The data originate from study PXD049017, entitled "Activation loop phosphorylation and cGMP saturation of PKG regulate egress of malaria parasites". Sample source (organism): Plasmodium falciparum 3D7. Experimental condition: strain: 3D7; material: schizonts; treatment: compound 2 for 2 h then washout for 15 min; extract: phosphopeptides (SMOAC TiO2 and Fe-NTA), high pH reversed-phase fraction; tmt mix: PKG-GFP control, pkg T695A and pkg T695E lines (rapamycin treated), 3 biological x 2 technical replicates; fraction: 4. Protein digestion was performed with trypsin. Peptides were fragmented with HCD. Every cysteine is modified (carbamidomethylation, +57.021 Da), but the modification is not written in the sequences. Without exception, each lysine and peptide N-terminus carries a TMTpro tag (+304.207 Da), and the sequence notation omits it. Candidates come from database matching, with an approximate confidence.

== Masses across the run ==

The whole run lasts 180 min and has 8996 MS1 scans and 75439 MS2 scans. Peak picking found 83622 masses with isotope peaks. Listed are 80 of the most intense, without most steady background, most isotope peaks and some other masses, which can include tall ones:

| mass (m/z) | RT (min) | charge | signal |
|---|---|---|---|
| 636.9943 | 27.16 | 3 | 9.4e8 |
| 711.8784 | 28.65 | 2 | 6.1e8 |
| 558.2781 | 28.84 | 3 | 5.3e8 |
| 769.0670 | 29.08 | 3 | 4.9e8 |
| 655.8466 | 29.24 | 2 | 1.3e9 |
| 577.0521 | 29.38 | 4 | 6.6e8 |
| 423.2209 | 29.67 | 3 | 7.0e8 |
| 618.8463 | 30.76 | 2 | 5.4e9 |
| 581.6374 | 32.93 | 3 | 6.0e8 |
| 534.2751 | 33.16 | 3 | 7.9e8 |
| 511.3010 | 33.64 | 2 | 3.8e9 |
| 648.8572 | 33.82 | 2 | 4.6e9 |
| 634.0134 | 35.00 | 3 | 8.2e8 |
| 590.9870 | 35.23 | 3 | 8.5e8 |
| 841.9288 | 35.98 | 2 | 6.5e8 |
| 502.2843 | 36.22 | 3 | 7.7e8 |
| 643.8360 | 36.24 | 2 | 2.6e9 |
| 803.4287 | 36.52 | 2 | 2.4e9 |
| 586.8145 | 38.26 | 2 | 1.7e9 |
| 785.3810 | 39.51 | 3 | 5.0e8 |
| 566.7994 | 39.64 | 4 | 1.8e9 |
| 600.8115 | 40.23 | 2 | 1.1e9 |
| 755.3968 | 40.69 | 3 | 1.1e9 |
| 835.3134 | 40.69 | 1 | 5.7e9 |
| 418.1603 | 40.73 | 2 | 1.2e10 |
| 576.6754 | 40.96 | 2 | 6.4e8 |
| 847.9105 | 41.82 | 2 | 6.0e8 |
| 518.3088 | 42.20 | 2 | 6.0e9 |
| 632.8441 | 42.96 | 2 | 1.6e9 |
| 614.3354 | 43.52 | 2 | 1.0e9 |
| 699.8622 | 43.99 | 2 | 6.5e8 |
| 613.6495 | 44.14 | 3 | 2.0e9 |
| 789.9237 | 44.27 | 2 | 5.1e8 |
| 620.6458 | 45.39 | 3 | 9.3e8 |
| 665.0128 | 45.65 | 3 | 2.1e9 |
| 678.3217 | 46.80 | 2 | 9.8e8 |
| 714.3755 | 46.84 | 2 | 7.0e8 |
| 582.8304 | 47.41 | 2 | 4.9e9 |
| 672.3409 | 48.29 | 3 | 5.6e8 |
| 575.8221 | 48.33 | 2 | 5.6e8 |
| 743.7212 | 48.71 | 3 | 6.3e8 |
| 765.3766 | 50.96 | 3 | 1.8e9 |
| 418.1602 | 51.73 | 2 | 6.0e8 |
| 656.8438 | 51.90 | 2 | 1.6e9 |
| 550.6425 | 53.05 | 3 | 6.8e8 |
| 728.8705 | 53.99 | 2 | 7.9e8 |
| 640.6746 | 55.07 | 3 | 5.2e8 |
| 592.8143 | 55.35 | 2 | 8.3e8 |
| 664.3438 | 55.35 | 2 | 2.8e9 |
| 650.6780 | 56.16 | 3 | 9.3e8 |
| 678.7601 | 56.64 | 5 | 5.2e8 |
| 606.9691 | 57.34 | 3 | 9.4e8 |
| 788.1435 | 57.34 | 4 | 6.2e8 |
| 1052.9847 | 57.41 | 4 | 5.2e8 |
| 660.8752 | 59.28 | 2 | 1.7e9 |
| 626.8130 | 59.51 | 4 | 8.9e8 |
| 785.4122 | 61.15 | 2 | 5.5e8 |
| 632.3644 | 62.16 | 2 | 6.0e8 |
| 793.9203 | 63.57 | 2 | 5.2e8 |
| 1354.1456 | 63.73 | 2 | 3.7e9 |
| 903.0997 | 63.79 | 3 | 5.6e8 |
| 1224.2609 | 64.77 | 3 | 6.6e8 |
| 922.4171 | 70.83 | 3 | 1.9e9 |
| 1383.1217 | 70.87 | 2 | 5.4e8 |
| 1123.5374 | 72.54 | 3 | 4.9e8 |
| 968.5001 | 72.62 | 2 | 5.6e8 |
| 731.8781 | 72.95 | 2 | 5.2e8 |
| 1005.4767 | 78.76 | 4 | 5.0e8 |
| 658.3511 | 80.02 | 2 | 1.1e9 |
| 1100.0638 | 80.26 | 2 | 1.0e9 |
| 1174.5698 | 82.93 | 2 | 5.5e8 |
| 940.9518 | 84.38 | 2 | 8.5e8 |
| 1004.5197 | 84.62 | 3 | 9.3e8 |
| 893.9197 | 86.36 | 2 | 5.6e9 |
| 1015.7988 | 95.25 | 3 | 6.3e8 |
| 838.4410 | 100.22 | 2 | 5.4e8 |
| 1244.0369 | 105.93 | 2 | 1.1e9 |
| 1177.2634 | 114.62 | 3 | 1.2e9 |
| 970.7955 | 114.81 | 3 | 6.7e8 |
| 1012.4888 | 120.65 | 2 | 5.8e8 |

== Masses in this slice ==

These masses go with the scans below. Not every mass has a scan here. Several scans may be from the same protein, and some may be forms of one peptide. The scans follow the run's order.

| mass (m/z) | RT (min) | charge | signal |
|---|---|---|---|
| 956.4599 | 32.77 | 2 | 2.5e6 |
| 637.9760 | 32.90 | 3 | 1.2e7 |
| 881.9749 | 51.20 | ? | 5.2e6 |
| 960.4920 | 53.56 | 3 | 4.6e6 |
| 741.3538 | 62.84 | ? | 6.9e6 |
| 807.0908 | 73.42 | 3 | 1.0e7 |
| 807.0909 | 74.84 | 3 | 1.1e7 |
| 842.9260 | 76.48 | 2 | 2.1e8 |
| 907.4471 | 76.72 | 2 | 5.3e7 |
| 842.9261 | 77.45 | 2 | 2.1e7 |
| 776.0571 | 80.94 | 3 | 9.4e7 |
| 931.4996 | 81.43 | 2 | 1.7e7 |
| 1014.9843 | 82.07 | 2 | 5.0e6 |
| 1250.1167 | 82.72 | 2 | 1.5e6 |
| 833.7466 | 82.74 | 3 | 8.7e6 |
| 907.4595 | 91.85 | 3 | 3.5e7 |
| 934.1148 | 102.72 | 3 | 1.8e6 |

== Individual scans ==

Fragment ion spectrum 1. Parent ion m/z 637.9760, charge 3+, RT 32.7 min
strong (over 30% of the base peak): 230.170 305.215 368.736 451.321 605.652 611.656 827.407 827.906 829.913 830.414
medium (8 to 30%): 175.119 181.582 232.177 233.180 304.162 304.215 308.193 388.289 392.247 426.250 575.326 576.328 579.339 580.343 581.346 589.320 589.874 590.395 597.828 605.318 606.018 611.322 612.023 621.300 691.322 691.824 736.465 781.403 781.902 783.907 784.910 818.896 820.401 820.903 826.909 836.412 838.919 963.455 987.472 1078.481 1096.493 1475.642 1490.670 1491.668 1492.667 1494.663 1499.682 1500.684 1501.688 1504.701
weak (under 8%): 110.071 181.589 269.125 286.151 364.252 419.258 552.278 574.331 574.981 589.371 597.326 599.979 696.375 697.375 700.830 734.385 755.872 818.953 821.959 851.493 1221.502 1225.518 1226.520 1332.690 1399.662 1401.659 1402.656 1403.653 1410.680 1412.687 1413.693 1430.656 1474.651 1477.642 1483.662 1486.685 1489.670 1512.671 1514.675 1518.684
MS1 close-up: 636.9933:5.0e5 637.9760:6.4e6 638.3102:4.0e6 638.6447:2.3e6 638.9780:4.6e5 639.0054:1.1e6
Possible peptides:
- SCS(+79.97)INDDERK | 99%
Protein: Rhomboid-like protease (PF3D7_0506900, Q8I433)
Identified fragments: y3++ = 368.736, y1 = 451.321, cleaved tag = 305.215, precursor-H3PO4+++ = 605.318, b3-H3PO4 = 621.300, b1 = 392.247, y4++ = 426.250, b7-H3PO4 = 1078.481, y2++ = 304.215, y3 = 736.465, b6-H3PO4 = 963.455, y2-NH3 = 590.395, b4-H3PO4 = 734.385, b2 = 552.278, y7++ = 597.326, a1 = 364.252, y4 = 851.493

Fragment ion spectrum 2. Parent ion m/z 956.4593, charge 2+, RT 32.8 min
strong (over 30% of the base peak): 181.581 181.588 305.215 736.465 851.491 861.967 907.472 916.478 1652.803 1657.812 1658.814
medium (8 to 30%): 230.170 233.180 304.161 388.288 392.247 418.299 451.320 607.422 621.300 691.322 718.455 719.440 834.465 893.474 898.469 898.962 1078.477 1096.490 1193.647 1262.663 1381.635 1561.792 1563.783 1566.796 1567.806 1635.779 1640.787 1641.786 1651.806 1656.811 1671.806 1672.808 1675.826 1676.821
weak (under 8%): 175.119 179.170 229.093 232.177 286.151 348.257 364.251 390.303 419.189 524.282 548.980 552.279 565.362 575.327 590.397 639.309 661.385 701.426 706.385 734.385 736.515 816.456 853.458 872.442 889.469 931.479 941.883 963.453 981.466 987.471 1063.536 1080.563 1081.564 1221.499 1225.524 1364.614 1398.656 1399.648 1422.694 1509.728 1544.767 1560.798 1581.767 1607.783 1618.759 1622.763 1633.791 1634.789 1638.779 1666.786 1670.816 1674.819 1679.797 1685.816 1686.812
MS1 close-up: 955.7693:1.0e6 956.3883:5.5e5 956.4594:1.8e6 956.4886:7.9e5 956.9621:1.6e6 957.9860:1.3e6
The same neutral mass as scan 1, in a different charge state and at about the same time. Recurring here: scan 1's b1, b2, y1, y3 and y4.
Possible peptides:
- SCS(+79.97)INDDERK | 99%
Protein: Rhomboid-like protease (PF3D7_0506900, Q8I433)
Identified fragments: y3 = 736.465, precursor-H3PO4++ = 907.472, cleaved tag = 305.215, y4 = 851.491, y1 = 451.320, y2 = 607.422, b3-H3PO4 = 621.300, b1 = 392.247, b7-H3PO4 = 1078.477, y3-NH3 = 719.440, y3-H2O = 718.455, y8-H3PO4 = 1262.663, y7 = 1193.647, y4-NH3 = 834.465, b2 = 552.279, b4-H3PO4 = 734.385, y6 13C = 1081.564, y6 = 1080.563, y6-NH3 = 1063.536, b6-H3PO4 = 963.453, y2-NH3 = 590.397, y9-H3PO4 = 1422.694, a2 = 524.282, a1 = 364.251

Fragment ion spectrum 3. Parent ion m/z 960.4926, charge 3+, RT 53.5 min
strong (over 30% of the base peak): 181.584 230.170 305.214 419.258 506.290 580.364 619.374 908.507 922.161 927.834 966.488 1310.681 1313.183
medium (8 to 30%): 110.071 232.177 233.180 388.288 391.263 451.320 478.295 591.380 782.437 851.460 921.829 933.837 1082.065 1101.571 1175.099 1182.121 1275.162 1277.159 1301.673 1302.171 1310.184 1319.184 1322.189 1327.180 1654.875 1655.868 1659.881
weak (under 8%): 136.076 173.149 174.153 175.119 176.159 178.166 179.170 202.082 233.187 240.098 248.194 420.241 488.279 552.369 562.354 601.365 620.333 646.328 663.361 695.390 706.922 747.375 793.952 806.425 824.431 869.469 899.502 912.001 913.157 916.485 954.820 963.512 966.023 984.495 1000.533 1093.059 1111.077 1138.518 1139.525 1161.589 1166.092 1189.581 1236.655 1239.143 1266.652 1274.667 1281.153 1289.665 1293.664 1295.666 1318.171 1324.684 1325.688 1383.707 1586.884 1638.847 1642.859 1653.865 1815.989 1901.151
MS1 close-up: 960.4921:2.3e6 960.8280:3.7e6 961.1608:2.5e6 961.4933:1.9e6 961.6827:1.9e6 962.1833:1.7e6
Possible peptides:
- NSIYS(+79.97)DTQSSKREDEK | 65%
- NSIYSDT(+79.97)QSSKREDEK | 30%
Positional isomers that this scan does not fully resolve.
Protein: Rhomboid-like protease (PF3D7_0506900, Q8I433)
Identified fragments, taking the likeliest candidate: precursor-H3PO4+++ = 927.834, cleaved tag = 305.214, b1 = 419.258, b2 = 506.290, y10++ = 908.507, b3 = 619.374, y2 = 580.364, b6-H3PO4 = 966.488, y1 = 451.320, b14-H3PO4++ = 1101.571, a3 = 591.380, b4 = 782.437, y13-H3PO4++ = 1082.065, y15-H3PO4++ = 1182.121, a1 = 391.263, a2 = 478.295, b5-H3PO4 = 851.460, y12-H3PO4++ = 1000.533, y11++ = 966.023, y3 = 695.390, b3-H2O = 601.365, y10-H2O++ = 899.502, b15-H3PO4++ = 1166.092, y2-H2O = 562.354, y8++ = 793.952, precursor-NH3+++ = 954.820, imm Y = 136.076, y4 = 824.431, y4-H2O = 806.425, y6++ = 706.922, y5-NH3 = 963.512, b2-H2O = 488.279

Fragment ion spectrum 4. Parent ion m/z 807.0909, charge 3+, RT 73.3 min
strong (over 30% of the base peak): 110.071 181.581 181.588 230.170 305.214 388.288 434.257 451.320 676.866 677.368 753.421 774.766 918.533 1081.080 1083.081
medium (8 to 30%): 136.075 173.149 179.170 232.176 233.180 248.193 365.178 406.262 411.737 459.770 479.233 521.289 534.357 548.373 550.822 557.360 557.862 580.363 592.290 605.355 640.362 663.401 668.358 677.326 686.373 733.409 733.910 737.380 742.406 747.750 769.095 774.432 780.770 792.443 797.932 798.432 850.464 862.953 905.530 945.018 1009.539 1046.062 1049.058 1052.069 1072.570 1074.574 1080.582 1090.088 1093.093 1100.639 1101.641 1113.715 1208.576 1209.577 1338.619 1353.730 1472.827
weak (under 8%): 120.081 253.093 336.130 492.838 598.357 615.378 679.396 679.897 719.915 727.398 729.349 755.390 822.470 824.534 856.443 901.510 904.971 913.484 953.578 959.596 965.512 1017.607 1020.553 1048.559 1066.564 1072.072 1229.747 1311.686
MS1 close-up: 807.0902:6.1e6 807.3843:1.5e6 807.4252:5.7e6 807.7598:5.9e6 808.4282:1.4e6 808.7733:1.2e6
Possible peptides:
- ESFS(+79.97)INEDETKK | 99%
Protein: Rhomboid-like protease (PF3D7_0506900, Q8I433)
Identified fragments: y1 = 451.320, cleaved tag = 305.214, b1 = 434.257, b4-H3PO4 = 737.380, b2 = 521.289, y4++ 13C = 557.862, b5-H3PO4 = 850.464, b3 = 668.358, b8-H3PO4 13C = 1209.577, y4++ = 557.360, b8-H3PO4 = 1208.576, precursor-H3PO4+++ = 774.432, a1 = 406.262, a3 = 640.362, y4 = 1113.715, y3++ = 492.838, imm F = 120.081, y6++ 13C = 679.897, y6++ = 679.396

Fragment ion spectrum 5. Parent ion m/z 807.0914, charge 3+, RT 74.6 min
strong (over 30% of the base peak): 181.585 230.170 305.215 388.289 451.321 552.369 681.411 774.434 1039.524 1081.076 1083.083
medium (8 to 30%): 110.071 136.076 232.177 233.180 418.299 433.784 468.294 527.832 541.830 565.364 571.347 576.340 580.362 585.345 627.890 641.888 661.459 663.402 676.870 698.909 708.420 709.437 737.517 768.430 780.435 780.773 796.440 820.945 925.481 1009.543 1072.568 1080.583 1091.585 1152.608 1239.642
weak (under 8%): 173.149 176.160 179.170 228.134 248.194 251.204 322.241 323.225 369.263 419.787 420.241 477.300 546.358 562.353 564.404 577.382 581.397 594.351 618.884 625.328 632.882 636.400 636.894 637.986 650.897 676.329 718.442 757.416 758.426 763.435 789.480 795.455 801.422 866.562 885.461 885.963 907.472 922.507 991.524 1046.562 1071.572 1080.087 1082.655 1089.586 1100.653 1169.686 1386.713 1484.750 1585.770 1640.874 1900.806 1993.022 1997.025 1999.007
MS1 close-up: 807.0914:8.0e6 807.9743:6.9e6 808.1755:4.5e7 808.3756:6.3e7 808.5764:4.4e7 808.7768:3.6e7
Possible peptides:
- KES(+79.97)FSINEDETK | 98%
Protein: Rhomboid-like protease (PF3D7_0506900, Q8I433)
Identified fragments: y1 = 451.321, cleaved tag = 305.215, precursor-H3PO4+++ = 774.434, y2 = 552.369, y3 = 681.411, y6 = 1039.524, y4 = 796.440, b5-H3PO4++ = 585.345, b3-H3PO4++ = 468.294, b7-H3PO4++ = 698.909, y5 = 925.481, b4-H3PO4++ = 541.830, b9-H3PO4++ = 820.945, b2++ = 433.784, b6-H3PO4++ = 641.888, y7 = 1152.608, y3-H2O = 663.402, b1 = 737.517, y8 = 1239.642, b10-H3PO4++ 13C = 885.963, y5-H2O = 907.472, b1++ = 369.263, b9-H3PO4 = 1640.874, b5-H2O++ = 625.328, b2 = 866.562, y9 = 1386.713, b10-H3PO4++ = 885.461, b5-H3PO4 = 1169.686, b8-H3PO4++ = 763.435, precursor-NH3+++ = 801.422, b4-H3PO4 = 1082.655

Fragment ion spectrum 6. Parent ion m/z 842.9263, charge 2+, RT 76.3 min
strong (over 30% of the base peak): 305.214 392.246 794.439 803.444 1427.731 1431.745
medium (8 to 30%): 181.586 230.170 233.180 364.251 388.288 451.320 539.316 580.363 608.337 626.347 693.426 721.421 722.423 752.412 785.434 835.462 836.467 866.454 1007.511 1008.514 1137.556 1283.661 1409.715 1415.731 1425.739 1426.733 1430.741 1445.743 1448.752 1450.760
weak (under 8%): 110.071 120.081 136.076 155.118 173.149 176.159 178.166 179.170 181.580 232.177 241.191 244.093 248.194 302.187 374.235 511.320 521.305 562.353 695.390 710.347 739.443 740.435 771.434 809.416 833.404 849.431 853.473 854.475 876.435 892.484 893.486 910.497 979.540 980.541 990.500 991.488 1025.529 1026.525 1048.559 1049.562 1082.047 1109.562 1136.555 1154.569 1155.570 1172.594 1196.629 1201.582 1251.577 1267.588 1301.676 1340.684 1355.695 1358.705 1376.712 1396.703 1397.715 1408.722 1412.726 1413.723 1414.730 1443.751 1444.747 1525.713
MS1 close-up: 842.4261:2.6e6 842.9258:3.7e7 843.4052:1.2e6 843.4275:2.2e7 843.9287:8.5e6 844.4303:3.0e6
Possible peptides:
- SFS(+79.97)INGDEK | 99%
Protein: Rhomboid-like protease (PF3D7_0506900, Q8I433)
Identified fragments: b1 = 392.246, cleaved tag = 305.214, y2 = 580.363, y1 = 451.320, b3-H3PO4 = 608.337, y4 = 752.412, b2 = 539.316, y5 = 866.454, b4-H3PO4 = 721.421, b7-H3PO4 = 1007.511, b5-H3PO4 = 835.462, a1 = 364.251, y2-H2O = 562.353, a2 = 511.320, y7-H3PO4 = 1048.559, y3 = 695.390, b8-H3PO4 = 1136.555, b2-H2O = 521.305, imm F = 120.081, y6 = 979.540, y5-NH3 = 849.431, b6-H3PO4 = 892.484

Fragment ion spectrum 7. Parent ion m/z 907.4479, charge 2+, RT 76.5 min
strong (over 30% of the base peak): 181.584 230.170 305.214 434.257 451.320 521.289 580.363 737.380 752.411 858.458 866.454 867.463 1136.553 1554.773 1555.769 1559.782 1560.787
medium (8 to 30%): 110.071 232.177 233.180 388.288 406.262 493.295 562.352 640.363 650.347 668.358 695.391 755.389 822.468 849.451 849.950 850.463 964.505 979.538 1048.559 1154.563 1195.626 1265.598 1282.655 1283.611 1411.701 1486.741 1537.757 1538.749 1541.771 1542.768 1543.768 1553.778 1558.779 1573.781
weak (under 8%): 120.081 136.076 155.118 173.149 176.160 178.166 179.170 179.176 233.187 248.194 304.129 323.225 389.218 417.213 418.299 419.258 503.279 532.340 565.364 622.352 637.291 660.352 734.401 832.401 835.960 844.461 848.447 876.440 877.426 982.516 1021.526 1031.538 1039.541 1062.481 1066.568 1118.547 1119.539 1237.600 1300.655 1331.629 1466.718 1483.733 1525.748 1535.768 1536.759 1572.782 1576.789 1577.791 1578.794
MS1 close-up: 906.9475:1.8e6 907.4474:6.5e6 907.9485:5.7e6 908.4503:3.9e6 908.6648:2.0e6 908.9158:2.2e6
Compared with scan 6, the neutral mass is about 129.04 Da heavier. Shared peaks include that scan's y1, y2, y3, y4, y5 and y6. Moved by the same mass: scan 6's b1 to 521.289 (b2 here), b2 to 668.358 (b3 here).
Possible peptides:
- ESFS(+79.97)INGDEK | 99%
Protein: Rhomboid-like protease (PF3D7_0506900, Q8I433)
Identified fragments: precursor-H3PO4++ = 858.458, b1 = 434.257, y2 = 580.363, y1 = 451.320, cleaved tag = 305.214, b4-H3PO4 = 737.380, b2 = 521.289, b8-H3PO4 = 1136.553, y5 = 866.454, y4 = 752.411, b5-H3PO4 = 850.463, b3 = 668.358, a3 = 640.363, y9-H3PO4 = 1282.655, a1 = 406.262, b6-H3PO4 = 964.505, y6 = 979.538, y7-H3PO4 = 1048.559, y2-H2O = 562.352, b9-H3PO4 = 1265.598, y3 = 695.391, a2 = 493.295, y8-H3PO4 = 1195.626, b3-H2O = 650.347, b7-H3PO4 = 1021.526, b2-H2O = 503.279, y5-H2O = 848.447, y4-H2O = 734.401, b6 = 1062.481, imm F = 120.081

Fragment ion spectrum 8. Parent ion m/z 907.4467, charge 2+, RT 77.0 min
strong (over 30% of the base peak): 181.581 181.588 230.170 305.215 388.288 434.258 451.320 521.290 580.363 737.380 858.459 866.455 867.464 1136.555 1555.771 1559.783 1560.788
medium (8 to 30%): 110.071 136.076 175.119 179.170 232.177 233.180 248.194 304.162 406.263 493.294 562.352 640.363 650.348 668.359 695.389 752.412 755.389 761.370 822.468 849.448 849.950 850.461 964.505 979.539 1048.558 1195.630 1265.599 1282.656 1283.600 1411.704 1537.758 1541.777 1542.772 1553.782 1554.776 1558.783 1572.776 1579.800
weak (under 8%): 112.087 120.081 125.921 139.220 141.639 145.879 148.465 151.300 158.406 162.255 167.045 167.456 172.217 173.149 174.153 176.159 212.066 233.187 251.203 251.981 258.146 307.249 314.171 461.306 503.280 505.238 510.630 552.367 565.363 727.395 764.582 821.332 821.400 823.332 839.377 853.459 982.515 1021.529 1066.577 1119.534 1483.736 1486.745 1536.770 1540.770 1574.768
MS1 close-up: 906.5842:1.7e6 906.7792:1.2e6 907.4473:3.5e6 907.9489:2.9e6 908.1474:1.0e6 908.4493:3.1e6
The same precursor as scan 7 and at about the same time. Shared peaks include scan 7's b2, b3, y1, y2, y3, y4, y5 and y6.
Possible peptides:
- ESFS(+79.97)INGDEK | 99%
Protein: Rhomboid-like protease (PF3D7_0506900, Q8I433)
Identified fragments: precursor-H3PO4++ = 858.459, y1 = 451.320, b1 = 434.258, cleaved tag = 305.215, y2 = 580.363, b4-H3PO4 = 737.380, y5 = 866.455, b2 = 521.290, b8-H3PO4 = 1136.555, y4 = 752.412, b5-H3PO4 = 850.461, b3 = 668.359, a1 = 406.263, y7-H3PO4 = 1048.558, a3 = 640.363, b6-H3PO4 = 964.505, y2-H2O = 562.352, y9-H3PO4 = 1282.656, y6 = 979.539, b9-H3PO4 = 1265.599, a2 = 493.294, y3 = 695.389, b3-H2O = 650.348, y8-H3PO4 = 1195.630, b7-H3PO4 = 1021.529, b2-H2O = 503.280, imm F = 120.081

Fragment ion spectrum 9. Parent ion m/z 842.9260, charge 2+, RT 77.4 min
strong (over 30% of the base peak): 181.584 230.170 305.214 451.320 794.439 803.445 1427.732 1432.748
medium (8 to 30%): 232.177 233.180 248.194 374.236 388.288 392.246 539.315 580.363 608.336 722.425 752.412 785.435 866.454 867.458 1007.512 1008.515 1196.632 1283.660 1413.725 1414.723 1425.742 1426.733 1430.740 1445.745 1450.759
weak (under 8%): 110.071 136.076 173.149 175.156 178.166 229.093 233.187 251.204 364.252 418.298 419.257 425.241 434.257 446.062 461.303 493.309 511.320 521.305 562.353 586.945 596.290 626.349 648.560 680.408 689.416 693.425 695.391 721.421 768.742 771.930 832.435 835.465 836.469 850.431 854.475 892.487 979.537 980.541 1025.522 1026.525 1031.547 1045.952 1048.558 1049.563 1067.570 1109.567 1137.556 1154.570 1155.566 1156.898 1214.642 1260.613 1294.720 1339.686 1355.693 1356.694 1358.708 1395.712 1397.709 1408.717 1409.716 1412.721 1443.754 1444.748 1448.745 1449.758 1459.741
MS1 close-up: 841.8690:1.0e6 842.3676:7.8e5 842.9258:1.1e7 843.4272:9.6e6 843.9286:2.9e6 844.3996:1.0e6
The same precursor as scan 6. Shared peaks include scan 6's b1, b2, y1, y2, y3, y4, y5 and y6.
Possible peptides:
- SFS(+79.97)INGDEK | 99%
Protein: Rhomboid-like protease (PF3D7_0506900, Q8I433)
Identified fragments: cleaved tag = 305.214, y1 = 451.320, b3-H3PO4 = 608.336, y2 = 580.363, b1 = 392.246, y5 13C = 867.458, y5 = 866.454, y4 = 752.412, b7-H3PO4 = 1007.512, b2 = 539.315, y2-H2O = 562.353, b4-H3PO4 = 721.421, a2 = 511.320, b5-H3PO4 = 835.465, y3 = 695.391, a1 = 364.252, b2-H2O = 521.305, b6-H3PO4 = 892.487, y6 = 979.537, y7-H3PO4 = 1048.558

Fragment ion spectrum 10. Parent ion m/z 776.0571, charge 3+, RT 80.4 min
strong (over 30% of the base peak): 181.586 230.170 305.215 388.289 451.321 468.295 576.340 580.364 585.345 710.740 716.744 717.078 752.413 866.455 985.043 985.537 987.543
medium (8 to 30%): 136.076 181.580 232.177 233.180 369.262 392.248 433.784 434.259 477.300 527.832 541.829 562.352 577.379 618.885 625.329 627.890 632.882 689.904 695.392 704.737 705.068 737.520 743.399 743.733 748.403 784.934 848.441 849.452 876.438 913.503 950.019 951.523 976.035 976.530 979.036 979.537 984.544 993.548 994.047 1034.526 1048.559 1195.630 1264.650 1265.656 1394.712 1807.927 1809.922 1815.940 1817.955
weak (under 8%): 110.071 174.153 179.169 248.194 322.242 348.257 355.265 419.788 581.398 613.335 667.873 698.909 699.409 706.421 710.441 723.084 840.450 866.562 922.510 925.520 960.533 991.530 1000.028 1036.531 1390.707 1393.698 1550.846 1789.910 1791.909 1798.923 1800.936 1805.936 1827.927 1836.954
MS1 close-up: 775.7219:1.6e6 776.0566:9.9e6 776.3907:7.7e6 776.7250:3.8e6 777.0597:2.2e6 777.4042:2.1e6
Relative to scan 7, this peptide measures about 512.27 Da heavier. Recurring here: scan 7's y1, y2, y3, y4, y5 and y6.
Possible peptides:
- KES(+79.97)FS(+79.97)INGDEK | 99%
Protein: Rhomboid-like protease (PF3D7_0506900, Q8I433)
Identified fragments: y2 = 580.364, y1 = 451.321, cleaved tag = 305.215, y4 = 752.413, y5 = 866.455, b3-H3PO4++ = 468.295, b4-H3PO4++ = 541.829, y6 = 979.537, precursor-H3PO4+++ 13C = 743.733, b2++ = 433.784, b5-H3PO4++ = 625.329, y2-H2O = 562.352, y7-H3PO4 = 1048.559, y3 = 695.392, precursor-H3PO4+++ = 743.399, y8-H3PO4 = 1195.630, b1++ = 369.262, b1 = 737.520, y5-H2O 13C = 849.452, y5-H2O = 848.441, b2 = 866.562

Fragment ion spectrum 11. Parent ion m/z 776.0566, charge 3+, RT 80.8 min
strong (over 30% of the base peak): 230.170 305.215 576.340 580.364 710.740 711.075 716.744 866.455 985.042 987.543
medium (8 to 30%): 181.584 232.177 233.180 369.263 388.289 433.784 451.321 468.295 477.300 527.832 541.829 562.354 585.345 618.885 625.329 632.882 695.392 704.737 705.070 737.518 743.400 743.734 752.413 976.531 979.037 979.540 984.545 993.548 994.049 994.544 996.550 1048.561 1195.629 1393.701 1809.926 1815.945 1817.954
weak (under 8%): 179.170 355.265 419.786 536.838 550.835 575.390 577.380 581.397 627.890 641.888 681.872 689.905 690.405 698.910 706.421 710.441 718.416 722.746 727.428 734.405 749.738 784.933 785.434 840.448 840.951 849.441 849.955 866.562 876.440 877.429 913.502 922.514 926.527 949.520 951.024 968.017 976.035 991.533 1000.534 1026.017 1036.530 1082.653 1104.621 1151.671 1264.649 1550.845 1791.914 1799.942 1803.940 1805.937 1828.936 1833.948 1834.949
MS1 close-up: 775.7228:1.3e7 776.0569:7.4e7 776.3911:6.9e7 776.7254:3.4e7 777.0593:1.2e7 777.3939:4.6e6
The same precursor as scan 10 and at about the same time. The peaks in common include that scan's b2, b2++, y1, y2, y3, y4, y5 and y6.
Possible peptides:
- KES(+79.97)FS(+79.97)INGDEK | 99%
Protein: Rhomboid-like protease (PF3D7_0506900, Q8I433)
Identified fragments: y2 = 580.364, y5 = 866.455, cleaved tag = 305.215, y1 = 451.321, y4 = 752.413, b3-H3PO4++ = 468.295, y6 = 979.540, b2++ = 433.784, precursor-H3PO4+++ 13C = 743.734, b4-H3PO4++ = 541.829, b5-H3PO4++ = 625.329, y7-H3PO4 = 1048.561, precursor-H3PO4+++ = 743.400, y3 = 695.392, y2-H2O = 562.354, y8-H3PO4 = 1195.629, b1 = 737.518, b1++ = 369.263, b2 = 866.562, b6-H3PO4++ = 681.872, b4-H3PO4 = 1082.653, y4-H2O = 734.405

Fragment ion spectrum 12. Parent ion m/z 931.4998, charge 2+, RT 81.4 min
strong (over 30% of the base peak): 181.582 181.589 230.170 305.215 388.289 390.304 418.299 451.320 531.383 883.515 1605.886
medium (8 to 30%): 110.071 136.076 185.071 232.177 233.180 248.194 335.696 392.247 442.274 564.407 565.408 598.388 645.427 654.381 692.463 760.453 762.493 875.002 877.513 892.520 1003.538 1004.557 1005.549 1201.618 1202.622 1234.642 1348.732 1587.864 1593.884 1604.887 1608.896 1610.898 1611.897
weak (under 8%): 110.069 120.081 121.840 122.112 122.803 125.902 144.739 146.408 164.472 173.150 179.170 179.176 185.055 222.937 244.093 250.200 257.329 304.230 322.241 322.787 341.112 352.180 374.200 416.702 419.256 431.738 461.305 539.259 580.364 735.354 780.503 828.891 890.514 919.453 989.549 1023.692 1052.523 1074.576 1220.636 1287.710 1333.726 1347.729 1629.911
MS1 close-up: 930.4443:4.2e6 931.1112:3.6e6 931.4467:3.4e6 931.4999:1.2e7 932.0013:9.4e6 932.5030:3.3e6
Possible peptides:
- IINDQDS(+79.97)QLK | 99%
Protein: Uncharacterized protein (PF3D7_1239800, Q8I525)
Identified fragments: y1 = 451.320, cleaved tag = 305.215, b1 = 418.299, a1 = 390.304, b2 = 531.383, b4 = 760.453, y2 = 564.407, b6 = 1003.538, b3 = 645.427, y3 = 692.463

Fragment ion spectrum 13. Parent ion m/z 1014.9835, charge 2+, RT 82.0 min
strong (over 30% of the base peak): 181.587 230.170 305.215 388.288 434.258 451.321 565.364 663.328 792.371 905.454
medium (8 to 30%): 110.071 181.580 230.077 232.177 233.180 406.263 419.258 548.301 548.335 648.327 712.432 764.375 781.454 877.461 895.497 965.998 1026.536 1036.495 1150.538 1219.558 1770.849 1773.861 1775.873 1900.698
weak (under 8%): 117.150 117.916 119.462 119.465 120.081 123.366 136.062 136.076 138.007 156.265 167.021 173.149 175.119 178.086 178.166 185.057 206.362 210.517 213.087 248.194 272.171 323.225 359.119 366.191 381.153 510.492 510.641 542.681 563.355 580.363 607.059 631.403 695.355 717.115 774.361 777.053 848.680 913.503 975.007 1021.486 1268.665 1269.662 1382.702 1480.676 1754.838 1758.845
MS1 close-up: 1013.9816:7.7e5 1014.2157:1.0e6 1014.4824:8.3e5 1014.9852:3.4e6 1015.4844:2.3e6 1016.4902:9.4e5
Possible peptides:
- ENDEIMNS(+79.97)FNK | 99%
Protein: Uncharacterized protein (PF3D7_1239800, Q8I525)
Identified fragments: b4 = 792.371, y1 = 451.321, b3 = 663.328, cleaved tag = 305.215, b5 = 905.454, y2 = 565.364, b1 = 434.258, precursor-H3PO4++ = 965.998, y5-H3PO4 = 895.497, y6-H3PO4 = 1026.536, b6 = 1036.495, y4-H3PO4 = 781.454, a4 = 764.375, a5 = 877.461, b7 = 1150.538, y3 = 712.432, b2 = 548.301, b8-H3PO4 = 1219.558, a1 = 406.263, int. ND = 230.077, y2-NH3 = 548.335, imm F = 120.081, b10-H3PO4 = 1480.676, y8-H3PO4 13C = 1269.662, y8-H3PO4 = 1268.665, int. NDE = 359.119, b4-H2O = 774.361

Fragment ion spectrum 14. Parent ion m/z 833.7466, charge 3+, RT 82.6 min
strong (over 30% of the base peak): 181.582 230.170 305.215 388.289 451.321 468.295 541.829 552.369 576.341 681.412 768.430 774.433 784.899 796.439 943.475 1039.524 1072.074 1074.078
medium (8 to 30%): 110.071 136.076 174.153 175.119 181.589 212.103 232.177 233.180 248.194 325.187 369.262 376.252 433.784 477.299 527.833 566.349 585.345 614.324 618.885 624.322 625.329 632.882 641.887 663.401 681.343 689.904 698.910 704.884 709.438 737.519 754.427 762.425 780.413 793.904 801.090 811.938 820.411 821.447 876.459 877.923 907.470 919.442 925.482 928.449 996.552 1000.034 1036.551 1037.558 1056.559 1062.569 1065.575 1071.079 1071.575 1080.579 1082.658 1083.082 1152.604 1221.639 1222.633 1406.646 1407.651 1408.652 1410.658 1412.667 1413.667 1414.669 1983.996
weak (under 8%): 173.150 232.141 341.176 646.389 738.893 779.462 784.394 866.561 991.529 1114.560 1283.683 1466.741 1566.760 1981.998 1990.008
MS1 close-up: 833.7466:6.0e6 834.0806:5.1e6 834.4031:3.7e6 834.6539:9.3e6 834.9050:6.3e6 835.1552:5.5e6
Compared with scan 5, the neutral mass is about 79.97 Da heavier. Recurring here: that scan's b2++, y1, y2, y3, y4, y5, y6 and y7.
Possible peptides:
- KES(+79.97)FS(+79.97)INEDETK | 99%
Protein: Rhomboid-like protease (PF3D7_0506900, Q8I433)
Identified fragments: y1 = 451.321, cleaved tag = 305.215, y2 = 552.369, b3-H3PO4++ = 468.295, y3 = 681.412, y6 = 1039.524, y4 = 796.439, b4-H3PO4++ = 541.829, b5-H3PO4++ = 625.329, b2++ = 433.784, y3-H2O = 663.401, y5-H2O = 907.470, y5 = 925.482, precursor-H3PO4+++ = 801.090, b1 = 737.519, y8-H3PO4 13C = 1222.633, y8-H3PO4 = 1221.639, b1++ = 369.262, b4-H3PO4 = 1082.658, y7 = 1152.604, b2 = 866.561, b7-H3PO4++ = 738.893

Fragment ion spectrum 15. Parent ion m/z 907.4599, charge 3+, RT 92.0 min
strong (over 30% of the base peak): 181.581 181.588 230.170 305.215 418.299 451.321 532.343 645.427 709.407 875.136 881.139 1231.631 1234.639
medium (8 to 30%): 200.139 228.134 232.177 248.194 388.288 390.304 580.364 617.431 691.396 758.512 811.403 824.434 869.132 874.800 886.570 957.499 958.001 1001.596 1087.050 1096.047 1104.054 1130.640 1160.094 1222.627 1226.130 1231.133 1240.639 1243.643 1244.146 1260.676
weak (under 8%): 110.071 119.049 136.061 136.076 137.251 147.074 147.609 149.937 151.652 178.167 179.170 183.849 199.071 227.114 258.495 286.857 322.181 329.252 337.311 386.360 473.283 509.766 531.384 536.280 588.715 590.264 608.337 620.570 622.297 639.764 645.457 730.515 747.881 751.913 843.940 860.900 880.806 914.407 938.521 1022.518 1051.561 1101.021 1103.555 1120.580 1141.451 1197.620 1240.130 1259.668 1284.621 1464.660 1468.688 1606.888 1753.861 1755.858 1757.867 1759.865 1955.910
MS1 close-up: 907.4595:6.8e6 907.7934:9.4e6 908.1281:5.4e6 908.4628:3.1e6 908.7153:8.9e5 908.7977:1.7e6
Possible peptides:
- LNILQDEESRS(+79.97)NIDEEK | 95%
Protein: Uncharacterized protein (PF3D7_1239800, Q8I525)
Identified fragments: cleaved tag = 305.215, b2 = 532.343, b1 = 418.299, y1 = 451.321, b3 = 645.427, y3 = 709.407, b14-H3PO4++ 13C = 958.001, b6 = 1001.596, b4 = 758.512, a1 = 390.304, precursor-H3PO4+++ = 874.800, a3 = 617.431, y4 = 824.434, y2 = 580.364, y11-H3PO4++ = 811.403, b14-H3PO4++ = 957.499, b5 = 886.570, y3-H2O = 691.396, b7 = 1130.640, y7-H3PO4 = 1120.580, y6 = 1051.561, a4 = 730.515, b10++ = 751.913

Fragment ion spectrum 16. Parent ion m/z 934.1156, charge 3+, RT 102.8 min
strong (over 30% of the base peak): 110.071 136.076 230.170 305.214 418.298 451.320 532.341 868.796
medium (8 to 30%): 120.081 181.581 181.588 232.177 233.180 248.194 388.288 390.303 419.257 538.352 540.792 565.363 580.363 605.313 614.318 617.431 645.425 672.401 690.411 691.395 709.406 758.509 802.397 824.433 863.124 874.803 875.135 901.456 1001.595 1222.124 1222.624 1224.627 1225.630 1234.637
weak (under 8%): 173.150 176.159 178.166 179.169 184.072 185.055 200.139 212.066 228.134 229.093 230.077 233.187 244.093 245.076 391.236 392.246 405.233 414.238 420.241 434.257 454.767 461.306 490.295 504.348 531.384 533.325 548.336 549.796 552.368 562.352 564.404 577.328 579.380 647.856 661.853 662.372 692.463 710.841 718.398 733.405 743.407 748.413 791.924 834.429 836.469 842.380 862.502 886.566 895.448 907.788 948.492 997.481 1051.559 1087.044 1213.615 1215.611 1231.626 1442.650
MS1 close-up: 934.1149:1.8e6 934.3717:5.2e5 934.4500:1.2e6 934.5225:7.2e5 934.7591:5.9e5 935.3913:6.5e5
Relative to scan 15, this peptide measures about 79.97 Da heavier. Recurring here: that scan's b4, b5, b6, y1, y2, y3, y4 and y6.
Possible peptides:
- LNILQDEES(+79.97)RS(+79.97)NIDEEK | 99%
Protein: Uncharacterized protein (PF3D7_1239800, Q8I525)
Identified fragments: y1 = 451.320, cleaved tag = 305.214, b1 = 418.298, b2 = 532.341, b3 = 645.425, y2 = 580.363, y3 = 709.406, b4 = 758.509, b6 = 1001.595, precursor-H3PO4+++ = 901.456, a1 = 390.303, y3-H2O = 691.395, y4 = 824.433, a3 = 617.431, b5 = 886.566, y6 = 1051.559, a2 = 504.348, b14-H3PO4++ = 997.481, y2-H2O = 562.352

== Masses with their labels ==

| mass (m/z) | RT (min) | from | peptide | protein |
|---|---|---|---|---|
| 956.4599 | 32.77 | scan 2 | SCS(+79.97)INDDERK | Rhomboid-like protease (Q8I433) |
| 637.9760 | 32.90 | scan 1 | SCS(+79.97)INDDERK | Rhomboid-like protease (Q8I433) |
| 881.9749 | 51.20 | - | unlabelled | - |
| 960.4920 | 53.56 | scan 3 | NSIYS(+79.97)DTQSSKREDEK (site uncertain) | Rhomboid-like protease (Q8I433) |
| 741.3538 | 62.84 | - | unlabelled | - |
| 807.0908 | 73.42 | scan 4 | ESFS(+79.97)INEDETKK | Rhomboid-like protease (Q8I433) |
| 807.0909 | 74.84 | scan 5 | KES(+79.97)FSINEDETK | Rhomboid-like protease (Q8I433) |
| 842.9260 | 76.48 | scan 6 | SFS(+79.97)INGDEK | Rhomboid-like protease (Q8I433) |
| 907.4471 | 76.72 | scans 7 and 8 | ESFS(+79.97)INGDEK | Rhomboid-like protease (Q8I433) |
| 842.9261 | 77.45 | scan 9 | SFS(+79.97)INGDEK | Rhomboid-like protease (Q8I433) |
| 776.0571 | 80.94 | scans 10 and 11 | KES(+79.97)FS(+79.97)INGDEK | Rhomboid-like protease (Q8I433) |
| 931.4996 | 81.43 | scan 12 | IINDQDS(+79.97)QLK | Uncharacterized protein (Q8I525) |
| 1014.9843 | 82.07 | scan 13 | ENDEIMNS(+79.97)FNK | Uncharacterized protein (Q8I525) |
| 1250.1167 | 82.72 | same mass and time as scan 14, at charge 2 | KES(+79.97)FS(+79.97)INEDETK | Rhomboid-like protease (Q8I433) |
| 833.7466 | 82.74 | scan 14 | KES(+79.97)FS(+79.97)INEDETK | Rhomboid-like protease (Q8I433) |
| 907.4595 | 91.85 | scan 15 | LNILQDEESRS(+79.97)NIDEEK | Uncharacterized protein (Q8I525) |
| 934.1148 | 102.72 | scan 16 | LNILQDEES(+79.97)RS(+79.97)NIDEEK | Uncharacterized protein (Q8I525) |

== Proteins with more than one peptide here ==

- Scans 1, 2, 3, 4, 5, 6, 7, 8, 9, 10, 11 and 14: 7 peptides of Rhomboid-like protease (PF3D7_0506900, Q8I433). These scans cover residues 90-100, 167-189 and 201-216 of its 759 residues.
- Scans 12, 13, 15 and 16: 3 peptides of Uncharacterized protein (PF3D7_1239800, Q8I525). These scans cover residues 4692-4702, 5159-5175 and 5310-5319 of its 5767 residues.